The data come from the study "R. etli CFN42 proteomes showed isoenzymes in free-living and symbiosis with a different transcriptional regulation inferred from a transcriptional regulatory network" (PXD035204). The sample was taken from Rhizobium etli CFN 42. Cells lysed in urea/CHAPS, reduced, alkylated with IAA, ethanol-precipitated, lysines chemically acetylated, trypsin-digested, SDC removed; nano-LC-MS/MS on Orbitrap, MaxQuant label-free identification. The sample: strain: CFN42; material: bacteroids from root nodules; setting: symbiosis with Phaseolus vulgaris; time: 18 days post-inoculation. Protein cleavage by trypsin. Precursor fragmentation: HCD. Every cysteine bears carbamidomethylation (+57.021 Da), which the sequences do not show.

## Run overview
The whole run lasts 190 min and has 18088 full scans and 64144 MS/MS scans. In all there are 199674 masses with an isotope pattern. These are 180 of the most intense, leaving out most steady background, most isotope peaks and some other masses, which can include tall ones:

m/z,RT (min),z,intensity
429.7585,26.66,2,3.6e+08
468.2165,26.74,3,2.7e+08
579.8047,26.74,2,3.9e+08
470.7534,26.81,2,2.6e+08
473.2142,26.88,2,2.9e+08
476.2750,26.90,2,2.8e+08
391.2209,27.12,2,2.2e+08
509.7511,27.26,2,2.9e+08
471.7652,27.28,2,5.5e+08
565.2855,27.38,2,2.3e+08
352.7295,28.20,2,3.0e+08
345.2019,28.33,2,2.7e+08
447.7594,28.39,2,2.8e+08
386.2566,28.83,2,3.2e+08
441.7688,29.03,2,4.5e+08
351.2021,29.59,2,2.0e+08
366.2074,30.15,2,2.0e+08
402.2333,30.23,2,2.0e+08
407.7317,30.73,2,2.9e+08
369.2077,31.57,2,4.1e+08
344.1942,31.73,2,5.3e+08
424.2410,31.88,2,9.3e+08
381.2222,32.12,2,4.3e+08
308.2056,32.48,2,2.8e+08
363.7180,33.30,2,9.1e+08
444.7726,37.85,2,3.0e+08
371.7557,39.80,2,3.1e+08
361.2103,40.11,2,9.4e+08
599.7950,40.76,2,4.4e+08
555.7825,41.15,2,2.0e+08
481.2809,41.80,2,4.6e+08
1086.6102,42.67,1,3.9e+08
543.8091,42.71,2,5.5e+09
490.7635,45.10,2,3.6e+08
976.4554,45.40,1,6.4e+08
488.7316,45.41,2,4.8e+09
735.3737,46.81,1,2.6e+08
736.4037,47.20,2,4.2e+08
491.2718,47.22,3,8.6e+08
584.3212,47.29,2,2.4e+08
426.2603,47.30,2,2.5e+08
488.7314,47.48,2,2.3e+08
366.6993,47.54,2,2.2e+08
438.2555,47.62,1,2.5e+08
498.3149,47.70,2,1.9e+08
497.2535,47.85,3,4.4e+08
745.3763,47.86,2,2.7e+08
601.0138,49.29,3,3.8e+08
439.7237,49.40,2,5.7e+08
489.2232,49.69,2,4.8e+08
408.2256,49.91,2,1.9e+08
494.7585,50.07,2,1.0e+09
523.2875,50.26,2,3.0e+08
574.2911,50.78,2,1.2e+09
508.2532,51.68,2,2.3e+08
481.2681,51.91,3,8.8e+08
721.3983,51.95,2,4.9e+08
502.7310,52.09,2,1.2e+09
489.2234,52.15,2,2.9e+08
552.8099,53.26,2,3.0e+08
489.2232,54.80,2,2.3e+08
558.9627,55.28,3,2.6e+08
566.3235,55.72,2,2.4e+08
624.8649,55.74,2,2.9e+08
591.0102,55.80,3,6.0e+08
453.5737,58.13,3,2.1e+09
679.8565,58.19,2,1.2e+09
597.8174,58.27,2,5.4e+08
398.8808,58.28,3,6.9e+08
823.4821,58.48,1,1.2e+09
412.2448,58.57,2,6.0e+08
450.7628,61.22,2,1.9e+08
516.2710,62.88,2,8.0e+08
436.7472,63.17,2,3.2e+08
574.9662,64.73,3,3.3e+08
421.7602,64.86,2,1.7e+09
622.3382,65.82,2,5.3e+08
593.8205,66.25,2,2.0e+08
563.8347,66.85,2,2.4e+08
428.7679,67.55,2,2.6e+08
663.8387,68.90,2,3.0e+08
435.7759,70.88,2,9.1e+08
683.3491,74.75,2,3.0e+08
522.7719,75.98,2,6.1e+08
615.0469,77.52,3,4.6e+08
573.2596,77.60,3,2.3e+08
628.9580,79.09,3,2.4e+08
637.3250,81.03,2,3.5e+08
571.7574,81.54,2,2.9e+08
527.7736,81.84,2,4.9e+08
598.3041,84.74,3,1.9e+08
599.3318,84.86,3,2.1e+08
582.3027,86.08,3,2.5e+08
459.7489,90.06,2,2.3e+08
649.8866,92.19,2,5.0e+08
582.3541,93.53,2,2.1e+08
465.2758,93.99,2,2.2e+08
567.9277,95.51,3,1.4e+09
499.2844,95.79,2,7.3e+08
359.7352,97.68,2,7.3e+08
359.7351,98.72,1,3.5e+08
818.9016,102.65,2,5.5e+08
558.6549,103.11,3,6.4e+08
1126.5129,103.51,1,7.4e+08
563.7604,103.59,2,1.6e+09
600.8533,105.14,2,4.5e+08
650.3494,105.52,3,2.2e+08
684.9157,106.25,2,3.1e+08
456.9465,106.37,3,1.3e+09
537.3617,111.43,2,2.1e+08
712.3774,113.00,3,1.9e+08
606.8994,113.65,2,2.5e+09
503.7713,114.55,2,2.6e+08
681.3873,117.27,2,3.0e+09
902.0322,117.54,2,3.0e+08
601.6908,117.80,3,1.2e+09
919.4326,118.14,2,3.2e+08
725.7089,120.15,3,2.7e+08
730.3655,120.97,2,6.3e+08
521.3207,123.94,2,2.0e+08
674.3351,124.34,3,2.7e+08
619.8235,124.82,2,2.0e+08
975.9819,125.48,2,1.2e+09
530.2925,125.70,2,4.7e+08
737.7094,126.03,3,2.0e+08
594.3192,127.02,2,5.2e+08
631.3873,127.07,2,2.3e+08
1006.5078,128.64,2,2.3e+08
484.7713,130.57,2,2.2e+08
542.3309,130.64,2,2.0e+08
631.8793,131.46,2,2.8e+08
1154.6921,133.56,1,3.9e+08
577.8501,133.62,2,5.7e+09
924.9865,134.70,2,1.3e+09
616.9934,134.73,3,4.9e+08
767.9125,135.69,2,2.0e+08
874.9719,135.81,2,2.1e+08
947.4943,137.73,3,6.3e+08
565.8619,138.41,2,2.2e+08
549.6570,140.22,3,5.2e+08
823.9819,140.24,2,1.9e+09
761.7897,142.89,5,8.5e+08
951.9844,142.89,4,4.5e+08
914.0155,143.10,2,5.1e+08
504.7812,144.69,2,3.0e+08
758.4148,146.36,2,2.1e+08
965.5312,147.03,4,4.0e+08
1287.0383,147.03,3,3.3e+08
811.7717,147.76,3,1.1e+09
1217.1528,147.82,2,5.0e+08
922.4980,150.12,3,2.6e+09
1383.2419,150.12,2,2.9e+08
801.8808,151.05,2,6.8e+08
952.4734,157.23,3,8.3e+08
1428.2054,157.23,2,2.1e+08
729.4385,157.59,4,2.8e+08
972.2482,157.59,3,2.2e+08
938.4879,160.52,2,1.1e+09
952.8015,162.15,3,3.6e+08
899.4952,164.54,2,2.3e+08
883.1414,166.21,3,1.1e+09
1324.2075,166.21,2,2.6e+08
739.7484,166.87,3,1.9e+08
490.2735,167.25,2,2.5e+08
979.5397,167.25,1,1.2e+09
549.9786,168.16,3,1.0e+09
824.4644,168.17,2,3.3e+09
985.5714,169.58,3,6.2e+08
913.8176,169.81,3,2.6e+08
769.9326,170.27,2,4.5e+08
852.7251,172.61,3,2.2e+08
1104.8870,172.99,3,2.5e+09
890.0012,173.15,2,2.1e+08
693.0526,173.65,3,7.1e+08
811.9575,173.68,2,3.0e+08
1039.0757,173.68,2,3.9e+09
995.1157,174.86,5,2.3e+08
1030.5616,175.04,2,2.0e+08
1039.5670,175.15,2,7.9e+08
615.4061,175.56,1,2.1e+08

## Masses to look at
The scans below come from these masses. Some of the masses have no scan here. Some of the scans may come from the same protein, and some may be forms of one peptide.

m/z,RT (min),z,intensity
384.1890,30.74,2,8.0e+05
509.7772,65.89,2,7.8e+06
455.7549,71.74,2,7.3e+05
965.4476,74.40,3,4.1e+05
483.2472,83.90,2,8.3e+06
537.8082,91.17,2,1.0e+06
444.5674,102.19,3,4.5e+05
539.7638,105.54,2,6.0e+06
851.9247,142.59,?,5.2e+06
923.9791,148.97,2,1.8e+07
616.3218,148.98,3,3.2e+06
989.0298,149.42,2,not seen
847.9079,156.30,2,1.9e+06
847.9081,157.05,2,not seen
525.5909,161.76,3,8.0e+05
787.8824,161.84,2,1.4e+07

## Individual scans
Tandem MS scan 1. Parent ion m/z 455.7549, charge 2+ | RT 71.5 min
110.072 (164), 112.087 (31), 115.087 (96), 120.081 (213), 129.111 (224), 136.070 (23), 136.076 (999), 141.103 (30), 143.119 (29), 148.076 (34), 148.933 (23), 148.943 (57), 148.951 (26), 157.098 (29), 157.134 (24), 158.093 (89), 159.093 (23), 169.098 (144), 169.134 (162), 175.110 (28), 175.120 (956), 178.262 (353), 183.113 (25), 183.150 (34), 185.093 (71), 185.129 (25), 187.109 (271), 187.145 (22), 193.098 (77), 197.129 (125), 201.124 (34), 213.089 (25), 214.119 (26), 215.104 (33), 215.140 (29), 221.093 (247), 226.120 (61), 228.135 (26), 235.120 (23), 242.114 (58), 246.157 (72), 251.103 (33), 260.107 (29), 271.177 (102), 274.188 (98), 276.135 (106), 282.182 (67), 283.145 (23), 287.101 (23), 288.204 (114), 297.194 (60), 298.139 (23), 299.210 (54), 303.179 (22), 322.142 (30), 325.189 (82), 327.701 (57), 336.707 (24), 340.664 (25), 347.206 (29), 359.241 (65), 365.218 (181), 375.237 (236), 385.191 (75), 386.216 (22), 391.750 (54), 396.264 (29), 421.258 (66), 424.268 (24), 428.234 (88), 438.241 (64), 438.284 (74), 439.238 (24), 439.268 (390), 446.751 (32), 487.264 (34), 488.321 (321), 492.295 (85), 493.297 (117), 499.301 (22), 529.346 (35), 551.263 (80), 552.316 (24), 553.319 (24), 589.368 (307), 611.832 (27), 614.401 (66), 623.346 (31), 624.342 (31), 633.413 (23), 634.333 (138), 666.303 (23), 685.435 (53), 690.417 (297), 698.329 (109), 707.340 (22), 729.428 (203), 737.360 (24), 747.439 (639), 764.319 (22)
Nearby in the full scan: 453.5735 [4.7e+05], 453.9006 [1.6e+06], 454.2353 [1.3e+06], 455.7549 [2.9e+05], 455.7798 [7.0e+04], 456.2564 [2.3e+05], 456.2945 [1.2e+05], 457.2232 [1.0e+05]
Peptide call: YGTTLSLR (99%)
Source protein: Glycosyl hydrolase (Glycogen debranching) protein (glgXch, Q2K483)
Ion assignments: 136.076 (Y immonium), 175.120 (y1), 747.439 (y7), 488.321 (y4), 589.368 (y5), 690.417 (y6), 221.093 (b2), 375.237 (y3), 729.428 (y7-H2O), 365.218 (y7-H2O^2), 197.129 (internal-TL-H2O), 288.204 (y2), 271.177 (y2-NH3), 158.093 (y1-NH3), 193.098 (a2), 201.124 (internal-LS), 446.751 (parent-H2O^2), 112.087 (R-NH3 immonium), 322.142 (b3), 215.140 (internal-TL), 183.113 (internal-LS-H2O), 336.707 (y6-H2O^2), 187.145 (internal-TL-CO)

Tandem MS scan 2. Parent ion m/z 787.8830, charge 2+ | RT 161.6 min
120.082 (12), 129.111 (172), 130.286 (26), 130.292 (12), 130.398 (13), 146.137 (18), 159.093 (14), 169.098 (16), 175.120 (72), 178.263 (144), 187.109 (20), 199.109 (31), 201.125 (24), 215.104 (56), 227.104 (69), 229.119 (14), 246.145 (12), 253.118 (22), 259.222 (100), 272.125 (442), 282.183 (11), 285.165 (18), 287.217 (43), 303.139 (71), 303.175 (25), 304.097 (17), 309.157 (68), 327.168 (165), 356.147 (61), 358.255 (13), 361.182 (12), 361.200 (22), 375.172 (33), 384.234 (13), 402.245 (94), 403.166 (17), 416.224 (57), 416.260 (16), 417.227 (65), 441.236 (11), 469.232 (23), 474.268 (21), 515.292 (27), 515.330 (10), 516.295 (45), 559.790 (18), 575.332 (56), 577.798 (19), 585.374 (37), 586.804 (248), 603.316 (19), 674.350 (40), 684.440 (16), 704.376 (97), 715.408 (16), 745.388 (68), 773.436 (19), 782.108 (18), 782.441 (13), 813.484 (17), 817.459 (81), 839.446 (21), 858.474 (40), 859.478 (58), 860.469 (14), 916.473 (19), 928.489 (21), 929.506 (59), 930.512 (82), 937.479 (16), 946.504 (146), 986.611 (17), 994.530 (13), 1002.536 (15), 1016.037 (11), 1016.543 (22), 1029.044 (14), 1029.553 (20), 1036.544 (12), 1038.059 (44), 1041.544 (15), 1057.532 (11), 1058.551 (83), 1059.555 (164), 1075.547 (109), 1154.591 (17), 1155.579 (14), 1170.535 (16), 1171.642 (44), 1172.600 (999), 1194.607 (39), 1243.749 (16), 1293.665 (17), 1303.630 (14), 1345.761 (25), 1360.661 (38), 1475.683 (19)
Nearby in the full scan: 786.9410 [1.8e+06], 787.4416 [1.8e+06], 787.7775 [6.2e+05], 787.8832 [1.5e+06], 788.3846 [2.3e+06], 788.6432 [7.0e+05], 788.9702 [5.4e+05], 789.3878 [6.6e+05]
Peptide call: VDGMPEEIETLWR (99%)
Source protein: Glutamyl-tRNA(Gln) amidotransferase subunit A (gatA, Q2K939)
Ion assignments: 1172.600 (y9), 272.125 (b3), 586.804 (y9^2), 946.504 (y7), 1075.547 (y8), 704.376 (y5), 817.459 (y6), 175.120 (y1), 227.104 (internal-PE), 356.147 (internal-PEE), 215.104 (b2), 575.332 (y4), 1360.661 (y11), 375.172 (a4), 199.109 (internal-PE-CO), 469.232 (internal-PEEI), 361.200 (y2), 928.489 (y7-H2O), 187.109 (a2), 577.798 (y9-H2O^2), 1475.683 (y12), 304.097 (internal-DGM), 403.166 (b4), 1154.591 (y9-H2O), 1155.579 (y9-NH3), 159.093 (W immonium), 1303.630 (y10), 1057.532 (y8-H2O)

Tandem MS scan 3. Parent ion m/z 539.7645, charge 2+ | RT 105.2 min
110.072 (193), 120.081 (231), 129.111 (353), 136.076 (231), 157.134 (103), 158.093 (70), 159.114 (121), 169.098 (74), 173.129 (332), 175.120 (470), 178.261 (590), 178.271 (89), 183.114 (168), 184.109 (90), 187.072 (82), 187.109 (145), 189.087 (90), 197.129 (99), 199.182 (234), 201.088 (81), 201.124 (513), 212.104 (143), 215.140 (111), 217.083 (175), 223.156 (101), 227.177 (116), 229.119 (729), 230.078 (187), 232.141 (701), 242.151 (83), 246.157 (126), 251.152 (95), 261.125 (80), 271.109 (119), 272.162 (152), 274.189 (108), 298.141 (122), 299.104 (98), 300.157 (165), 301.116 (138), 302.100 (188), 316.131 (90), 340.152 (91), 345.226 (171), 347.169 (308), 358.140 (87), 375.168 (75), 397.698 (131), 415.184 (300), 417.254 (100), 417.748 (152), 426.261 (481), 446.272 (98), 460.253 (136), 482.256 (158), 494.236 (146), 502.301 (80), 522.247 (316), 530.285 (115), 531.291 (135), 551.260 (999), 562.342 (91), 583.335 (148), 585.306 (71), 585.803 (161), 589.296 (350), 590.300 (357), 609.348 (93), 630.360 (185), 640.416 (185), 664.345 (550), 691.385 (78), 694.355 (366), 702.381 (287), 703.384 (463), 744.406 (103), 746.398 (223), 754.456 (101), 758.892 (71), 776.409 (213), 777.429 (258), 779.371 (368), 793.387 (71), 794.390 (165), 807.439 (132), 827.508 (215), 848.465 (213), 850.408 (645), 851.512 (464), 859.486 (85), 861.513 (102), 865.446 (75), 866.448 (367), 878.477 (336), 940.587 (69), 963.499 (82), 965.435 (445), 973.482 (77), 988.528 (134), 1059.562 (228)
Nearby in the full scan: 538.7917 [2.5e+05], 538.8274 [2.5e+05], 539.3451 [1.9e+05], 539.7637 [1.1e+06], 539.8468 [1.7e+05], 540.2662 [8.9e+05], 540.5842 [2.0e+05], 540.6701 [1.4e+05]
Peptide call: LDADLGFN[+0.9840]GR (99%)
Source protein: Hypothetical conserved protein (RHE_CH01610, Q2K9S7)
Ion assignments: 551.260 (y5), 229.119 (b2), 232.141 (y2), 850.408 (y8), 664.345 (y6), 201.124 (a2), 175.120 (y1), 965.435 (y9), 779.371 (y7), 347.169 (y3), 415.184 (b4), 120.081 (F immonium), 302.100 (internal-DAD), 300.157 (b3), 272.162 (a3), 494.236 (y4), 158.093 (y1-NH3)

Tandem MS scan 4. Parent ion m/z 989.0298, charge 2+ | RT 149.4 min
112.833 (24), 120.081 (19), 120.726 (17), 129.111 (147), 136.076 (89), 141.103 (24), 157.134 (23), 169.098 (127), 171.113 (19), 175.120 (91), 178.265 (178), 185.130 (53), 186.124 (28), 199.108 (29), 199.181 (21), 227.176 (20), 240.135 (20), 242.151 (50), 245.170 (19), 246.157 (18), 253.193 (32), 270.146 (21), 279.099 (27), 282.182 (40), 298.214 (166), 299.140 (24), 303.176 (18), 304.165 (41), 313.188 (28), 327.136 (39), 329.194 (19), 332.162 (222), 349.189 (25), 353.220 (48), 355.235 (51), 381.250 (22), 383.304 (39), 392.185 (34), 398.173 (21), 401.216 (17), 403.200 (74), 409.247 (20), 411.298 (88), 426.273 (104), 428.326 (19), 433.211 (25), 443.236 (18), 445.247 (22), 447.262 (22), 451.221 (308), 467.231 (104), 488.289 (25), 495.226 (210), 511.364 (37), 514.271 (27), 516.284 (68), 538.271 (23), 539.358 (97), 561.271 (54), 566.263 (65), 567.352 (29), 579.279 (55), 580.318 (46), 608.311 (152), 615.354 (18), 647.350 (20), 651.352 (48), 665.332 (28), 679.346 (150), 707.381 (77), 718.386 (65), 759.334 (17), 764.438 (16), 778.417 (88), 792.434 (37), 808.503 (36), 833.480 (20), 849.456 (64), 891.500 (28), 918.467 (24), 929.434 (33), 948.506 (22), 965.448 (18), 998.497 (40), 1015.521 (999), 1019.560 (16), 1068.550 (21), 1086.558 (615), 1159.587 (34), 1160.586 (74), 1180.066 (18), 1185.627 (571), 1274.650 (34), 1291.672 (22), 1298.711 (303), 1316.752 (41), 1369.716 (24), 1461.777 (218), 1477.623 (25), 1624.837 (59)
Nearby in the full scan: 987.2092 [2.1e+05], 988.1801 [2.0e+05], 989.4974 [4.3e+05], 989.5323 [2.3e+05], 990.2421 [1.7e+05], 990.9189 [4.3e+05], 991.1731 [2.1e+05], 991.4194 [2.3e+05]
Peptide call: ALPAYYIVAPAEASSNLAR (99%)
Source protein: Glutamyl-tRNA(Gln) amidotransferase subunit A (gatA, Q2K939)
Ion assignments: 1015.521 (y10), 1086.558 (y11), 1185.627 (y12), 451.221 (y9-NH3^2), 1298.711 (y13), 332.162 (internal-PAY), 1461.777 (y14), 495.226 (internal-PAYY), 608.311 (internal-PAYYI), 679.346 (b6), 169.098 (internal-PA), 175.120 (y1), 136.076 (Y immonium), 707.381 (internal-PAYYIV), 516.284 (b5), 718.386 (y7), 1624.837 (y15), 185.130 (b2), 353.220 (b4), 651.352 (a6), 282.182 (b3), 998.497 (y10-NH3), 327.136 (internal-YY), 792.434 (b7), 891.500 (b8), 488.289 (a5), 918.467 (y9), 141.103 (internal-PA-CO), 299.140 (internal-YY-CO), 157.134 (a2), 447.262 (internal-YIVA), 445.247 (internal-LPAY), 381.250 (internal-IVAP), 398.173 (internal-AYY), 1068.550 (y11-H2O), 647.350 (y6), 240.135 (internal-APA), 171.113 (internal-VA), 246.157 (y2), 764.438 (a7)

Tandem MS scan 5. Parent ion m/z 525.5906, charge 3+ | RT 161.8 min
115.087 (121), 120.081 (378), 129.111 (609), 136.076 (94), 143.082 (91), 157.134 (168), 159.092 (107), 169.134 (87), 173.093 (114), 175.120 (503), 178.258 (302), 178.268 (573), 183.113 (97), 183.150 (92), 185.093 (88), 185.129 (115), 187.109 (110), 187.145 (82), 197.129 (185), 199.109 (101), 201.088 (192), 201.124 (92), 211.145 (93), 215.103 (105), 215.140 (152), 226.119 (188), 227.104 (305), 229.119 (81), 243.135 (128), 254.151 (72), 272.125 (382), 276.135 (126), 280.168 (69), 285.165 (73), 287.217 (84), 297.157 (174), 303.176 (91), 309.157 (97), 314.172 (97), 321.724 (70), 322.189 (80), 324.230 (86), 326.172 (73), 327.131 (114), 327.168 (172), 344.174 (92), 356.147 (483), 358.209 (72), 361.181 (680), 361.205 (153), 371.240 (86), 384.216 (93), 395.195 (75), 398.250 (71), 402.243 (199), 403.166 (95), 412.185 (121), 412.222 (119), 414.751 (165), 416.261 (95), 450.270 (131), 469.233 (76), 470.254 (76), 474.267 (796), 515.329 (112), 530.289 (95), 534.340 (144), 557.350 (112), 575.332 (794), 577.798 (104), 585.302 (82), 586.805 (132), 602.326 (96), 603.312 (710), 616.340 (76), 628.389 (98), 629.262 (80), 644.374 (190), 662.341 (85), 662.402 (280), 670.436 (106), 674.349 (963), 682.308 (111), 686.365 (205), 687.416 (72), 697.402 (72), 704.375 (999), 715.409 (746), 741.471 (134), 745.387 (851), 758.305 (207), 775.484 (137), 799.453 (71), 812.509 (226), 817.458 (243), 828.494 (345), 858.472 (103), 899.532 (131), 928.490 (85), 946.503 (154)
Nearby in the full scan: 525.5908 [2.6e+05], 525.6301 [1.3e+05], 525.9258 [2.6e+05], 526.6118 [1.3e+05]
Same neutral mass as scan 2, at another charge and at about the same time. Shared peaks include scan 2's b3, b4, y1, y4, y5, y6, y7 and y9^2.
Peptide call: VDGMPEEIETLWR (99%)
Source protein: Glutamyl-tRNA(Gln) amidotransferase subunit A (gatA, Q2K939)
Ion assignments: 704.375 (y5), 575.332 (y4), 175.120 (y1), 356.147 (internal-PEE), 272.125 (b3), 817.458 (y6), 758.305 (b7), 686.365 (y5-H2O), 946.503 (y7), 586.805 (y9^2), 187.109 (a2), 159.092 (W immonium), 215.103 (b2), 577.798 (y9-H2O^2), 403.166 (b4), 344.174 (y2-NH3), 928.490 (y7-H2O), 629.262 (b6), 469.233 (internal-PEEI), 799.453 (y6-H2O)

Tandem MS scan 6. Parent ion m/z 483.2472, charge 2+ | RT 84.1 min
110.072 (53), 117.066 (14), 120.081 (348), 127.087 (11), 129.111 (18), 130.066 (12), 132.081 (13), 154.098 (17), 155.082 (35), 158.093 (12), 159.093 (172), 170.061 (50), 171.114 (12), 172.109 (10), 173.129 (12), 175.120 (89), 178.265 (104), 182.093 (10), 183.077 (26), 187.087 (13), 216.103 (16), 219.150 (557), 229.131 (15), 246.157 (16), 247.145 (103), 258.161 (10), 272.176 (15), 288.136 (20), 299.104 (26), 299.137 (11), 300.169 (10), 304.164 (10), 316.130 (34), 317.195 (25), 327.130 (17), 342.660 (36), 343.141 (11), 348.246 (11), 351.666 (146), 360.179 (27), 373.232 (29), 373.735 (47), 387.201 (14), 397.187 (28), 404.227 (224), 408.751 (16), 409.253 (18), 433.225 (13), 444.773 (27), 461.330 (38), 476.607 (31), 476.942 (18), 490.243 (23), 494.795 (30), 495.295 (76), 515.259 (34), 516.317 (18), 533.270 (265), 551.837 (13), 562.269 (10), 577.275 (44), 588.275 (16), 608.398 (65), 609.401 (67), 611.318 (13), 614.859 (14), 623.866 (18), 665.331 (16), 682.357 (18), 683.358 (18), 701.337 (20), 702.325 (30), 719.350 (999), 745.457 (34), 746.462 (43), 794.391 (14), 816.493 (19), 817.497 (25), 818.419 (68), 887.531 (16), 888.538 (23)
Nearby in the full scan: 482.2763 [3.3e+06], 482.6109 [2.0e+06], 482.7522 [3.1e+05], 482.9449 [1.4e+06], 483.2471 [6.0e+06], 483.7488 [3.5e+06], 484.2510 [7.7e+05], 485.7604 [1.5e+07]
Peptide call: FVWESAAR (99%)
Source protein: Hypothetical conserved protein (RHE_CH00580, Q2KCN9)
Ion assignments: 719.350 (y6), 219.150 (a2), 120.081 (F immonium), 533.270 (y5), 404.227 (y4), 159.093 (W immonium), 351.666 (y6-NH3^2), 247.145 (b2), 175.120 (y1), 818.419 (y7), 515.259 (y5-H2O), 316.130 (internal-WE), 702.325 (b6-H2O), 360.179 (y6^2), 317.195 (y3), 288.136 (internal-WE-CO), 701.337 (y6-H2O), 246.157 (y2), 387.201 (y4-NH3), 433.225 (b3), 158.093 (y1-NH3), 300.169 (y3-NH3), 562.269 (b4)

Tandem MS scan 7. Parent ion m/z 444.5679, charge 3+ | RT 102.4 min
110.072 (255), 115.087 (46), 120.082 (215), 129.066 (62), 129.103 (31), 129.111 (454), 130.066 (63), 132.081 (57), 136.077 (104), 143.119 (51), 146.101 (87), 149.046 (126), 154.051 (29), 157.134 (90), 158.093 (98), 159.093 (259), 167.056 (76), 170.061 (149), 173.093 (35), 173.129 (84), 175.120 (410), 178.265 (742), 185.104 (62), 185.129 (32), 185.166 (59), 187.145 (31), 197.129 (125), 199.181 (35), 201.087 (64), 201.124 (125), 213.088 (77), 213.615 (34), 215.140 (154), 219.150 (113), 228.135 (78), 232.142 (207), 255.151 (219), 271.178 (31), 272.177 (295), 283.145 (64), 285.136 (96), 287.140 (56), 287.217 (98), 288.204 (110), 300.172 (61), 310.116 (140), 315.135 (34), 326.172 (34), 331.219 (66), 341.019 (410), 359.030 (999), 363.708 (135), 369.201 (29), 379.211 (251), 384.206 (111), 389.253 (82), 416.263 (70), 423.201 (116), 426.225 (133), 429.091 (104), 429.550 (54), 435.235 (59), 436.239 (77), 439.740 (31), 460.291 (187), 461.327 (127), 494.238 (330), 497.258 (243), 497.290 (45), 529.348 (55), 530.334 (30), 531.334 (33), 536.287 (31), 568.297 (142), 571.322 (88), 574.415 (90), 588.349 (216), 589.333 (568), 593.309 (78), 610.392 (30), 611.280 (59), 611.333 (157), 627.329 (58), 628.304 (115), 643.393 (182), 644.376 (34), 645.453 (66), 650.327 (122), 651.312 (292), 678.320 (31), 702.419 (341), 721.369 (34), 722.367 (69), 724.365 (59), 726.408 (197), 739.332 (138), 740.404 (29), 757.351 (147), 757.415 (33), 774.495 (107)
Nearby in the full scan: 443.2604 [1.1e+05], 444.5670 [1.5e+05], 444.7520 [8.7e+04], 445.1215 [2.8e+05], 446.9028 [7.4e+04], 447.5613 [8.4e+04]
Peptide call: HFVLNAGVDGFR (99%)
Source protein: Glycosyl hydrolase (Glycogen debranching) protein (glgXch, Q2K483)
Ion assignments: 175.120 (y1), 494.238 (y4), 110.072 (H immonium), 379.211 (y3), 120.082 (F immonium), 611.333 (b5), 650.327 (y6), 384.206 (b3), 158.093 (y1-NH3), 285.136 (b2), 593.309 (y5), 722.367 (b7-NH3), 497.290 (b4), 721.369 (y7)

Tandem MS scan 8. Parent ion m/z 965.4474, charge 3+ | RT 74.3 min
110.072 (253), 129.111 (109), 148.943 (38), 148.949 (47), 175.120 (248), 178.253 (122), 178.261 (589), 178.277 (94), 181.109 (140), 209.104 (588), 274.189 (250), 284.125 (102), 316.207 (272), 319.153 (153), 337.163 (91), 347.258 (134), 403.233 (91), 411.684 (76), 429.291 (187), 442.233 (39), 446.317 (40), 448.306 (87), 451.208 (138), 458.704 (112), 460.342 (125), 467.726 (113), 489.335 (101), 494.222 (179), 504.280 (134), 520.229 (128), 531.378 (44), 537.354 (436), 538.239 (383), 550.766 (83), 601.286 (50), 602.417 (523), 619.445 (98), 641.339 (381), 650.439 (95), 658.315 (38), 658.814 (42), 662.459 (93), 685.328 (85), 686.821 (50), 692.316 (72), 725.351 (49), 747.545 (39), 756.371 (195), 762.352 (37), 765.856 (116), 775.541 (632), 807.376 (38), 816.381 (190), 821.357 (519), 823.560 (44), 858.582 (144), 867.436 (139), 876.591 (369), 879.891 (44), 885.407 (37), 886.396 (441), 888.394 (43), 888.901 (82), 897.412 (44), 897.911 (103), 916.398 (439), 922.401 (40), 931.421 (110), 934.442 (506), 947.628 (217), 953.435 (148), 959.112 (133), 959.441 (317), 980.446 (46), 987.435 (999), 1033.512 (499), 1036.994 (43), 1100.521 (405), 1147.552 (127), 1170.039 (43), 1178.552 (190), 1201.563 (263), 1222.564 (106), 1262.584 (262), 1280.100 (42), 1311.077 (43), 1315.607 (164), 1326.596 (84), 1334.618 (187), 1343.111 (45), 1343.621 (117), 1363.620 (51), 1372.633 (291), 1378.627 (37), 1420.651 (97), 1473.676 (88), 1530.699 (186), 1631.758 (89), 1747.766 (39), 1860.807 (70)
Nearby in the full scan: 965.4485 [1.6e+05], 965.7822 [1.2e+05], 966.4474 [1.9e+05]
Peptide call: HAQNSPGELVNDTGTGNTIACDHTEVR at M+1 (99%)
Source protein: Glycosyl hydrolase (Glycogen debranching) protein (glgXch, Q2K483)
Ion assignments: 987.435 (y8), 209.104 (b2), 821.357 (b8), 934.442 (b9), 1033.512 (b10), 916.398 (y7), 1100.521 (y9), 538.239 (b5), 641.339 (y5), 959.441 (parent-NH3^3), 1372.633 (y12), 1201.563 (y10), 1262.584 (b12), 110.072 (H immonium), 274.189 (y2), 175.120 (y1), 756.371 (y6), 1178.552 (y22^2), 816.381 (y15^2), 1334.618 (y25-NH3^2), 1530.699 (y14), 494.222 (y8^2), 1315.607 (y11), 319.153 (b3-H2O), 181.109 (a2), 451.208 (b4), 504.280 (y4), 959.112 (parent-H2O^3), 520.229 (b5-H2O), 1147.552 (b11), 1343.621 (y25^2 M+1), 765.856 (y14^2), 467.726 (b9^2), 458.704 (y7^2), 897.911 (b18^2 M+1), 284.125 (internal-PGE), 1420.651 (b14), 403.233 (y3), 337.163 (b3), 1631.758 (y15), 1473.676 (y13), 550.766 (y9^2), 888.901 (b18-NH3^2), 692.316 (b7), 1860.807 (y17), 1363.620 (b13), 601.286 (y10^2), 686.821 (y12^2), 980.446 (y18^2), 1343.111 (y25^2), 897.412 (b18^2), 1036.994 (y19^2), 1170.039 (y22-NH3^2), 658.814 (y11^2 M+1), 922.401 (y17-NH3^2), 442.233 (internal-LVND), 658.315 (y11^2), 807.376 (y15-H2O^2), 1378.627 (y26^2)

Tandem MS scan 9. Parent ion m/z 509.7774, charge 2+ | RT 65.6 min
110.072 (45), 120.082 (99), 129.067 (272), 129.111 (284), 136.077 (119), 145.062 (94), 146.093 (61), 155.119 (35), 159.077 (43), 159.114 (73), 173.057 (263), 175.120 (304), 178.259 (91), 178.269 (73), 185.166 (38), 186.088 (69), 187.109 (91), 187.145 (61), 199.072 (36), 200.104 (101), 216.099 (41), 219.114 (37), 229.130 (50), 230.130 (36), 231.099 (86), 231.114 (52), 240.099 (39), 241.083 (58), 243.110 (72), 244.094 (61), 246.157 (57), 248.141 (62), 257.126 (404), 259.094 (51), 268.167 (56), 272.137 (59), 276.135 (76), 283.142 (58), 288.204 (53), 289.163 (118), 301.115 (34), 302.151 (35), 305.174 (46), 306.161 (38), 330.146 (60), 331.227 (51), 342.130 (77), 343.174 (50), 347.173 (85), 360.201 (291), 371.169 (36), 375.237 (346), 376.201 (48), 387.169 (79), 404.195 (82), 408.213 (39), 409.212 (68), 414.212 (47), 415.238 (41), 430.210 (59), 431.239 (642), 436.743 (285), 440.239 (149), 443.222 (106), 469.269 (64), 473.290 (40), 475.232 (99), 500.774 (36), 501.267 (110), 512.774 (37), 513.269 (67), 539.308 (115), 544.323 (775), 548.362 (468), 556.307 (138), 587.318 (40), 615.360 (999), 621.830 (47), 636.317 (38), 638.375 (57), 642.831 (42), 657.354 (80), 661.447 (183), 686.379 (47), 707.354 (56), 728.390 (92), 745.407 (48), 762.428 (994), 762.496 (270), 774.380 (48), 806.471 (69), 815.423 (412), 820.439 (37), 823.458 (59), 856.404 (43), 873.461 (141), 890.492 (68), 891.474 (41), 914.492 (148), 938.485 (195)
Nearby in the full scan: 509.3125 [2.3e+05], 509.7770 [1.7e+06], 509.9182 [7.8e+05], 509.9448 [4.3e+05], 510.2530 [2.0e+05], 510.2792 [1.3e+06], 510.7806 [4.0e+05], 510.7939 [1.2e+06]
Peptide call: GAQFALAANR (99%)
Source protein: Hypothetical conserved protein (RHE_CH00580, Q2KCN9)
Ion assignments: 615.360 (y6), 762.428 (y7), 544.323 (y5), 431.239 (y4), 257.126 (b3), 175.120 (y1), 360.201 (y3), 129.067 (b2), 873.461 (y8-NH3), 289.163 (y2), 501.267 (parent-NH3^2), 200.104 (internal-AQ), 120.082 (F immonium), 475.232 (b5), 347.173 (internal-AQF), 404.195 (b4), 387.169 (b4-NH3), 276.135 (internal-QF), 186.088 (internal-AN), 890.492 (y8), 248.141 (internal-QF-CO), 272.137 (y2-NH3), 229.130 (a3), 343.174 (y3-NH3), 745.407 (y7-NH3), 376.201 (a4), 414.212 (y4-NH3), 240.099 (b3-NH3), 219.114 (internal-FA), 500.774 (parent-H2O^2)

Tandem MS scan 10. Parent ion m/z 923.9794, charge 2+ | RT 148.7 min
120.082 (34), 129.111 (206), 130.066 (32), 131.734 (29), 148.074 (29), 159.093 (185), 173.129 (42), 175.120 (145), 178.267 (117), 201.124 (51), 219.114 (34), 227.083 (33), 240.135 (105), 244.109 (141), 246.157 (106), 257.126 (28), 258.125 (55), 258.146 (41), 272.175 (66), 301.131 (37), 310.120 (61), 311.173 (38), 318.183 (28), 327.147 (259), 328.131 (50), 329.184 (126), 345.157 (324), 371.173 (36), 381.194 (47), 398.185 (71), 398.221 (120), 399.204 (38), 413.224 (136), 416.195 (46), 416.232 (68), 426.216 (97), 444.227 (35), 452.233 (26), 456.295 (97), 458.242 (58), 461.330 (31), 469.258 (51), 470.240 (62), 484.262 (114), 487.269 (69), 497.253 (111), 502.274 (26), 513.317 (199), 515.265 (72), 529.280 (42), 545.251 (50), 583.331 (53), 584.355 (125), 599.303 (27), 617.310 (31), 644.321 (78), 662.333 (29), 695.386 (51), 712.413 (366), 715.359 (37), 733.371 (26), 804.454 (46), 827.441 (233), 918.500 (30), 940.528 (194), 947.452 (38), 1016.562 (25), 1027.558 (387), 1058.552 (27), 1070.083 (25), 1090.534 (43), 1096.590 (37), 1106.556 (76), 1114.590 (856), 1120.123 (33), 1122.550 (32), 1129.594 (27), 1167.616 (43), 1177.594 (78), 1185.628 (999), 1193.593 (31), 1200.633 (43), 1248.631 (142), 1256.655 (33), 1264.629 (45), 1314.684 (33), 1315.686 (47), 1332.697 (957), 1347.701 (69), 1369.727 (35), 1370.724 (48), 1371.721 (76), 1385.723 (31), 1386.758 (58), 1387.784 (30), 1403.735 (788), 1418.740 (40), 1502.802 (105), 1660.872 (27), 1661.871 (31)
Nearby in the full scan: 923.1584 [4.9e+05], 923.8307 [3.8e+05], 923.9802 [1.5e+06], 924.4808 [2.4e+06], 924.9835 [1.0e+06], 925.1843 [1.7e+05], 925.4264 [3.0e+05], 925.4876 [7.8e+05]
Peptide call: WGTVAFASSLDQAGPIAR (99%)
Source protein: Glutamyl-tRNA(Gln) amidotransferase subunit A (gatA, Q2K939)
Ion assignments: 1185.628 (y12), 1332.697 (y13), 1114.590 (y11), 1403.735 (y14), 1027.558 (y10), 712.413 (y7), 345.157 (b3), 327.147 (b3-H2O), 827.441 (y8), 513.317 (y5), 940.528 (y9), 159.093 (W immonium), 175.120 (y1), 244.109 (b2), 329.184 (internal-GTVA), 584.355 (y6), 497.253 (b5-H2O), 246.157 (y2), 1502.802 (y15), 240.135 (internal-GTV-H2O), 456.295 (y4), 426.216 (b4-H2O), 644.321 (b6-H2O), 515.265 (b5), 487.269 (a5), 416.232 (a4), 695.386 (y7-NH3), 201.124 (internal-TV), 1315.686 (y13-H2O M+1), 1167.616 (y12-H2O), 173.129 (internal-TV-CO), 258.146 (internal-GTV), 715.359 (b7-H2O), 444.227 (b4), 120.082 (F immonium), 219.114 (internal-AF), 1314.684 (y13-H2O), 1661.871 (y17 M+1), 1385.723 (y14-H2O), 662.333 (b6), 318.183 (internal-VAF), 257.126 (internal-QAG), 1660.872 (y17), 733.371 (b7)

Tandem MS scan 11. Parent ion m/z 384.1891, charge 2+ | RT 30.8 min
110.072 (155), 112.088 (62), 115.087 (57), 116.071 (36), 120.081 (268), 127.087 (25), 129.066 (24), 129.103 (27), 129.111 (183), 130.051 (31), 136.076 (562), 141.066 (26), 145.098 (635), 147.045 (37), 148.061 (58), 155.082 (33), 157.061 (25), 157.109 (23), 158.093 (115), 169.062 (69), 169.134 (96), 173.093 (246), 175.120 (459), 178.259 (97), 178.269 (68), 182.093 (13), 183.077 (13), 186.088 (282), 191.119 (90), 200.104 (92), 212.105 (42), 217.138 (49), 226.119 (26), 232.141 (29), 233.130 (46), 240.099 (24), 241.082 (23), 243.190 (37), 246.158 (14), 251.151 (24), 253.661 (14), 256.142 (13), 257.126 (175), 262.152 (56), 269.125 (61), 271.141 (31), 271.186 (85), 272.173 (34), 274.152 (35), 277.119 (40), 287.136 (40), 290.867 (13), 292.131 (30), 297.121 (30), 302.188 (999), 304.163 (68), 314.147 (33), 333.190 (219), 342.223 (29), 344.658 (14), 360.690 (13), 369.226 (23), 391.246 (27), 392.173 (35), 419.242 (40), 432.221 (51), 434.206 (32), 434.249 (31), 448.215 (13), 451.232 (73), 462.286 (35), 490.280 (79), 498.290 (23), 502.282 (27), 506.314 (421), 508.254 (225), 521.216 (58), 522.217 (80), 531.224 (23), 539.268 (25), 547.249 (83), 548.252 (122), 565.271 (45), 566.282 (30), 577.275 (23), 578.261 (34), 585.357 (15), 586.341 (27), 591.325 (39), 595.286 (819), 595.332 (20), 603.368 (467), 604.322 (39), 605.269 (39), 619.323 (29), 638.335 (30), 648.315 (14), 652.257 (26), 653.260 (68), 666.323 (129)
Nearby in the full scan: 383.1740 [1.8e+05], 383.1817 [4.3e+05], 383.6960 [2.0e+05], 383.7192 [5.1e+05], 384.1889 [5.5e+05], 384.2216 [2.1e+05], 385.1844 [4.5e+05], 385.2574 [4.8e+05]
Peptide call: TASGFER (99%)
Source protein: Glycosyl hydrolase (Glycogen debranching) protein (glgXch, Q2K483)
Ion assignments: 595.286 (y5), 145.098 (a2), 175.120 (y1), 120.081 (F immonium), 173.093 (b2), 508.254 (y4), 666.323 (y6), 158.093 (y1-NH3), 451.232 (y3), 304.163 (y2), 112.088 (R-NH3 immonium), 287.136 (y2-NH3), 578.261 (y5-NH3), 155.082 (b2-H2O), 434.206 (y3-NH3), 292.131 (internal-SGF), 577.275 (y5-H2O), 157.109 (y1-H2O), 648.315 (y6-H2O)

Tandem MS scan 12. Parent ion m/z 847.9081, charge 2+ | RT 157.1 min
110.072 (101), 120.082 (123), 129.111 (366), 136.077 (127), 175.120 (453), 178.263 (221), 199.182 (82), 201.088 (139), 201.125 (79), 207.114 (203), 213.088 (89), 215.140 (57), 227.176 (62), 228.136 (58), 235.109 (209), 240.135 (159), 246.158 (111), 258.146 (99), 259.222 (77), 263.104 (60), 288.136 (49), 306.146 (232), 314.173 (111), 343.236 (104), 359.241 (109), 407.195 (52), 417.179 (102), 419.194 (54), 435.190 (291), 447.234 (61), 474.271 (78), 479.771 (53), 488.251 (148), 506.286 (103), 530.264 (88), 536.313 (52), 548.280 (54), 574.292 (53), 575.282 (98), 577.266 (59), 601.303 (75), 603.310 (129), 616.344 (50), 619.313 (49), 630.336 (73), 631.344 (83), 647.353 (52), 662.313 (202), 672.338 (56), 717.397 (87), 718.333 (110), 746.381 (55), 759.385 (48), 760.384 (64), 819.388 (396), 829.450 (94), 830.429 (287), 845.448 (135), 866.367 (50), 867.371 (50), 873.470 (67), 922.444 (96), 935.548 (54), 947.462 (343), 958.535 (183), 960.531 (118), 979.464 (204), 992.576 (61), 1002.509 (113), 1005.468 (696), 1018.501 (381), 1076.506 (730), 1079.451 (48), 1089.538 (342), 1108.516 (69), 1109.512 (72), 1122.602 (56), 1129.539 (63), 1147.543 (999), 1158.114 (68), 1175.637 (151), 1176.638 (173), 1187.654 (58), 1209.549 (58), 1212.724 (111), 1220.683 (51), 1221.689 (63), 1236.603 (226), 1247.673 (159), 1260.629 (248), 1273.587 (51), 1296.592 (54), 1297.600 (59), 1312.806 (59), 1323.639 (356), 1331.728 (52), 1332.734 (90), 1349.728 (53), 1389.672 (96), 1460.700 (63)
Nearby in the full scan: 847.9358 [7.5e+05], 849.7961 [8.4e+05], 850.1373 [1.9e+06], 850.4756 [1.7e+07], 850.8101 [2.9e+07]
Peptide call: SFAEIAAWTDEDIAR (99%)
Source protein: Hypothetical conserved protein (RHE_CH01610, Q2K9S7)
Ion assignments: 1147.543 (y10), 1076.506 (y9), 1005.468 (y8), 175.120 (y1), 819.388 (y7), 435.190 (b4), 1260.629 (y11), 306.146 (b3), 235.109 (b2), 207.114 (a2), 201.088 (internal-AE), 603.310 (y5), 120.082 (F immonium), 314.173 (internal-AEI), 246.158 (y2), 359.241 (y3), 417.179 (b4-H2O), 1389.672 (y12), 530.264 (b5-H2O), 474.271 (y4), 601.303 (b6-H2O), 1460.700 (y13), 1129.539 (y10-H2O), 672.338 (b7-H2O), 407.195 (a4), 619.313 (b6), 288.136 (b3-H2O)
Apparently also in the isolation window: LSGLSFAAVWSSPSER, charge 2, m/z 847.43; its peaks: 201.125 (b2), 258.146 (b3), 488.251 (y4), 575.282 (y5), 662.313 (y6), 947.462 (y8), 1018.501 (y9), 1089.538 (y10), 1236.603 (y11), 1323.639 (y12)

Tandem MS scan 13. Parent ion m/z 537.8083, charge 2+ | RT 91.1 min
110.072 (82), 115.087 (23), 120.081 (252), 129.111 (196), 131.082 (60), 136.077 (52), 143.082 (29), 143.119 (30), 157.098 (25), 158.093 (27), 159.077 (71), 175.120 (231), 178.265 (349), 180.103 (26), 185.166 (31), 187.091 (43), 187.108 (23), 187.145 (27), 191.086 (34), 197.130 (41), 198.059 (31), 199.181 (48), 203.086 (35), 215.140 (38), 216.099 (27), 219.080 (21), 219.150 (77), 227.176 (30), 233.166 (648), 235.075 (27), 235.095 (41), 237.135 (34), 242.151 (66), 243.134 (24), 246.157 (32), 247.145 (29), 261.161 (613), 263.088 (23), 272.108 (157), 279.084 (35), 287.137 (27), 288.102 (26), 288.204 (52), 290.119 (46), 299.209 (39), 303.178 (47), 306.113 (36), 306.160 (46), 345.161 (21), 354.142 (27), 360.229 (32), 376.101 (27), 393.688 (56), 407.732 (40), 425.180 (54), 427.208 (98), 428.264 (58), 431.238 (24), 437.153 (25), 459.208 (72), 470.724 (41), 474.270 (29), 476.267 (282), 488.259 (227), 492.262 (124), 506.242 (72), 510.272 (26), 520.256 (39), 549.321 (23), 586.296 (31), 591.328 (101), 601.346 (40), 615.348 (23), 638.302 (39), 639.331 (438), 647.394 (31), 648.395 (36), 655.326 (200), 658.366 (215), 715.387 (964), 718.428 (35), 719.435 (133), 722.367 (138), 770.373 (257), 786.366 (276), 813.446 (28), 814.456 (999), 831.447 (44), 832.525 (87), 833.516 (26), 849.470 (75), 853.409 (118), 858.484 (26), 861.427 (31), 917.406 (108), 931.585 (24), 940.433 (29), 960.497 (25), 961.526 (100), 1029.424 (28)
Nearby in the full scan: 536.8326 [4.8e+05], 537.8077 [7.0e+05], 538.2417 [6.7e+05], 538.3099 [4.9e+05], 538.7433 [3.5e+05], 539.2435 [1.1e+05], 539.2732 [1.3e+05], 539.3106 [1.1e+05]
Peptide call: LFVGGLGQGAR (99%)
Source protein: Glycosyl hydrolase (Glycogen debranching) protein (glgXch, Q2K483)
Ion assignments: 814.456 (y9), 715.387 (y8), 233.166 (a2), 261.161 (b2), 120.081 (F immonium), 175.120 (y1), 488.259 (y5), 658.366 (y7), 961.526 (y10), 219.150 (internal-FV-CO), 303.178 (y3), 407.732 (y9^2), 601.346 (y6), 246.157 (y2), 360.229 (b3), 247.145 (internal-FV), 474.270 (b5), 158.093 (y1-NH3), 157.098 (internal-VG), 431.238 (y4)
Apparently also in the isolation window: ASM[+15.9949]MYGLMR, charge 2, m/z 538.24; its peaks: 159.077 (b2), 306.113 (b3), 306.160 (y2), 437.153 (b4), 476.267 (y4), 639.331 (y5), 770.373 (y6), 917.406 (y7)

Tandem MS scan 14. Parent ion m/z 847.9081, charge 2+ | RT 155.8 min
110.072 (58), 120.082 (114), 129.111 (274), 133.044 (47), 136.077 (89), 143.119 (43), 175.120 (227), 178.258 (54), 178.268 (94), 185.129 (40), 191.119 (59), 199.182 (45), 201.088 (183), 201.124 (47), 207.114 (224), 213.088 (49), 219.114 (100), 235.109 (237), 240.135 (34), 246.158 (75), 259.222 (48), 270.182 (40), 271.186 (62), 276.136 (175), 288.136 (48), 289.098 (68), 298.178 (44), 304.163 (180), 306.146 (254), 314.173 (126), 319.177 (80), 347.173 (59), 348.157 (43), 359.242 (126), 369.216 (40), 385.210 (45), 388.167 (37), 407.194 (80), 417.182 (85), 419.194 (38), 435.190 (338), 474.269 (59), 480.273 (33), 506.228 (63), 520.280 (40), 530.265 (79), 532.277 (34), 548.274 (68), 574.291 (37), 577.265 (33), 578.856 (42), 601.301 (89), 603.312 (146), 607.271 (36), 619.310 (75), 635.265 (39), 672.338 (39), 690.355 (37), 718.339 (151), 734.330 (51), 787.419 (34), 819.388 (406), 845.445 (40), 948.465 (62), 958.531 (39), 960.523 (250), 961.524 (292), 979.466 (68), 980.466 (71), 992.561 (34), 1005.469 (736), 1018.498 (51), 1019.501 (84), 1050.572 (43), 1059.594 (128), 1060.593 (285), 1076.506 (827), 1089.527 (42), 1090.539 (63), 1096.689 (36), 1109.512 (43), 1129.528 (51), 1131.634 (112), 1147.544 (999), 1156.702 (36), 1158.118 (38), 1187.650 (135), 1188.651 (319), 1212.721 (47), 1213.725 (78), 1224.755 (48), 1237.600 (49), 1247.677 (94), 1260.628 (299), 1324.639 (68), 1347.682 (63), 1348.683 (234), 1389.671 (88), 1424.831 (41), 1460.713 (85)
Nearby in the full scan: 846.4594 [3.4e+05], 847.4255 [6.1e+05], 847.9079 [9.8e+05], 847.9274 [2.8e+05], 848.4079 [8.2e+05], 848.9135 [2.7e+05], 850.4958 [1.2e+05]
Same precursor as scan 12. Shared peaks include that scan's y5, y7, y8, y9, y10, y11, y12 and y13.
Peptide call: SFAEIAAWTDEDIAR (99%)
Source protein: Hypothetical conserved protein (RHE_CH01610, Q2K9S7)
Ion assignments: 1147.544 (y10), 1076.506 (y9), 1005.469 (y8), 819.388 (y7), 435.190 (b4), 1260.628 (y11), 306.146 (b3), 235.109 (b2), 175.120 (y1), 207.114 (a2), 201.088 (internal-AE), 718.339 (y6), 603.312 (y5), 359.242 (y3), 314.173 (internal-AEI), 120.082 (F immonium), 601.301 (b6-H2O), 1389.671 (y12), 1460.713 (y13), 417.182 (b4-H2O), 407.194 (a4), 530.265 (b5-H2O), 246.158 (y2), 619.310 (b6), 548.274 (b5), 474.269 (y4), 1129.528 (y10-H2O), 288.136 (b3-H2O), 385.210 (internal-AEIA), 348.157 (internal-FAE), 185.129 (internal-IA), 520.280 (a5), 672.338 (b7-H2O), 690.355 (b7)
Apparently also in the isolation window: FAGACGAVIPAFLDER, charge 2, m/z 847.42; its peaks: 219.114 (b2), 276.136 (b3), 304.163 (y2), 347.173 (b4), 419.194 (y3), 532.277 (y4), 635.265 (b7), 734.330 (b8), 960.523 (y8), 1059.594 (y9), 1187.650 (y11), 1347.682 (y12)

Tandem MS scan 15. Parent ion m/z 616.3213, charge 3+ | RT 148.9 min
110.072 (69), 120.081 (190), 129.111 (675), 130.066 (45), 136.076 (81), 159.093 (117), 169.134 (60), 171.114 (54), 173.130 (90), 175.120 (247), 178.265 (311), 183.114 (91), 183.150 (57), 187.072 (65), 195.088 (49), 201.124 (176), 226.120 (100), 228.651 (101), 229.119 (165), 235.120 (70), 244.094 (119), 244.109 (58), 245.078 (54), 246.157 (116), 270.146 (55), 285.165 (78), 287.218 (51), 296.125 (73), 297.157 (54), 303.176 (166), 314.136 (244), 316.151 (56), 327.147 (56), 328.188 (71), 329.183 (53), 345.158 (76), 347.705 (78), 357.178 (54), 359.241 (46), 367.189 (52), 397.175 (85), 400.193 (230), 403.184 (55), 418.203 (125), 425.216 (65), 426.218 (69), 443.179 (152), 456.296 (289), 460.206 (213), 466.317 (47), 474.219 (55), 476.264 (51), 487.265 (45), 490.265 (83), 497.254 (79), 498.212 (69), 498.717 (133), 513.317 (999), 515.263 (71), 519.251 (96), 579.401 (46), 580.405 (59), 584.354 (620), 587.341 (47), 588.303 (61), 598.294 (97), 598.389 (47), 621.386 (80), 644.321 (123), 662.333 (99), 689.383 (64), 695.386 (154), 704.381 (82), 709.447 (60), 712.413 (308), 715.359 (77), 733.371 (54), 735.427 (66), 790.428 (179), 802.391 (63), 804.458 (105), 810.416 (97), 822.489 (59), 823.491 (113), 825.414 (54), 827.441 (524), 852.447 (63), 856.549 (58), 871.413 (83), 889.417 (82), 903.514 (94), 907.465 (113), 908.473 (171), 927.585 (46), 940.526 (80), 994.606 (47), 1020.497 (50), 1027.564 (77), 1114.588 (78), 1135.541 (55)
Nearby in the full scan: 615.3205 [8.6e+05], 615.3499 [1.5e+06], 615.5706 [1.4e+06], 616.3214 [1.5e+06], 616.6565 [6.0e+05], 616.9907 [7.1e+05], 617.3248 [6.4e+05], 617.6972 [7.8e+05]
The same neutral mass as scan 10, in a different charge state and at about the same time. The peaks in common include that scan's y4, y5, y6, y7, y8, y9, y10 and y11.
Peptide call: WGTVAFASSLDQAGPIAR (98%)
Source protein: Glutamyl-tRNA(Gln) amidotransferase subunit A (gatA, Q2K939)
Ion assignments: 513.317 (y5), 584.354 (y6), 827.441 (y8), 712.413 (y7), 456.296 (y4), 175.120 (y1), 120.081 (F immonium), 201.124 (internal-TV), 229.119 (internal-LD), 695.386 (y7-NH3), 644.321 (b6-H2O), 244.094 (internal-DQ), 159.093 (W immonium), 246.157 (y2), 228.651 (y4^2), 226.120 (internal-AGP), 662.333 (b6), 810.416 (y8-NH3), 183.114 (internal-TV-H2O), 173.130 (internal-TV-CO), 889.417 (b9-H2O), 940.526 (y9), 497.254 (b5-H2O), 1114.588 (y11), 1027.564 (y10), 715.359 (b7-H2O), 345.158 (b3), 515.263 (b5), 426.218 (b4-H2O), 802.391 (b8-H2O), 244.109 (b2), 327.147 (b3-H2O), 316.151 (internal-SLD), 1135.541 (b11), 403.184 (internal-SSLD), 171.114 (internal-VA), 733.371 (b7), 357.178 (internal-LDQ), 329.183 (internal-GTVA), 359.241 (y3), 487.265 (a5)

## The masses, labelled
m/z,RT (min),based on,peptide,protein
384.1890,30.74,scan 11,TASGFER,glgXch
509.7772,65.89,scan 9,GAQFALAANR,Hypothetical conserved protein (Q2KCN9)
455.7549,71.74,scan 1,YGTTLSLR,glgXch
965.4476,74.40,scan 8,HAQNSPGELVNDTGTGNTIACDHTEVR at M+1,glgXch
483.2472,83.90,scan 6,FVWESAAR,Hypothetical conserved protein (Q2KCN9)
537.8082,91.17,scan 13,LFVGGLGQGAR,glgXch
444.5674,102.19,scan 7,HFVLNAGVDGFR,glgXch
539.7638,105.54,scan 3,LDADLGFN[+0.9840]GR,Hypothetical conserved protein (Q2K9S7)
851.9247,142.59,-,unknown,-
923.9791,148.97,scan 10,WGTVAFASSLDQAGPIAR,gatA
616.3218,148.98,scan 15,WGTVAFASSLDQAGPIAR,gatA
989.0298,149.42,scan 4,ALPAYYIVAPAEASSNLAR,gatA
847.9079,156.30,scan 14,SFAEIAAWTDEDIAR,Hypothetical conserved protein (Q2K9S7)
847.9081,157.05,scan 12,SFAEIAAWTDEDIAR,Hypothetical conserved protein (Q2K9S7)
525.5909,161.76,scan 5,VDGMPEEIETLWR,gatA
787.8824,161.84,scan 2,VDGMPEEIETLWR,gatA

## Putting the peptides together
- Scans 1, 7, 8, 11 and 13: 5 peptides of Glycosyl hydrolase (Glycogen debranching) protein (glgXch, Q2K483). These scans cover residues 57-67, 260-267, 277-303, 312-323 and 333-339 of its 658 residues.
- Scans 2, 4, 5, 10 and 15: 3 peptides of Glutamyl-tRNA(Gln) amidotransferase subunit A (gatA, Q2K939). These scans cover residues 206-223, 274-286 and 310-328 of its 493 residues.
- Scans 3, 12 and 14: 2 peptides of Hypothetical conserved protein (RHE_CH01610, Q2K9S7). These scans cover residues 188-212 of its 233 residues.
- Scans 6 and 9: 2 peptides of Hypothetical conserved protein (RHE_CH00580, Q2KCN9). These scans cover residues 37-54 of its 143 residues.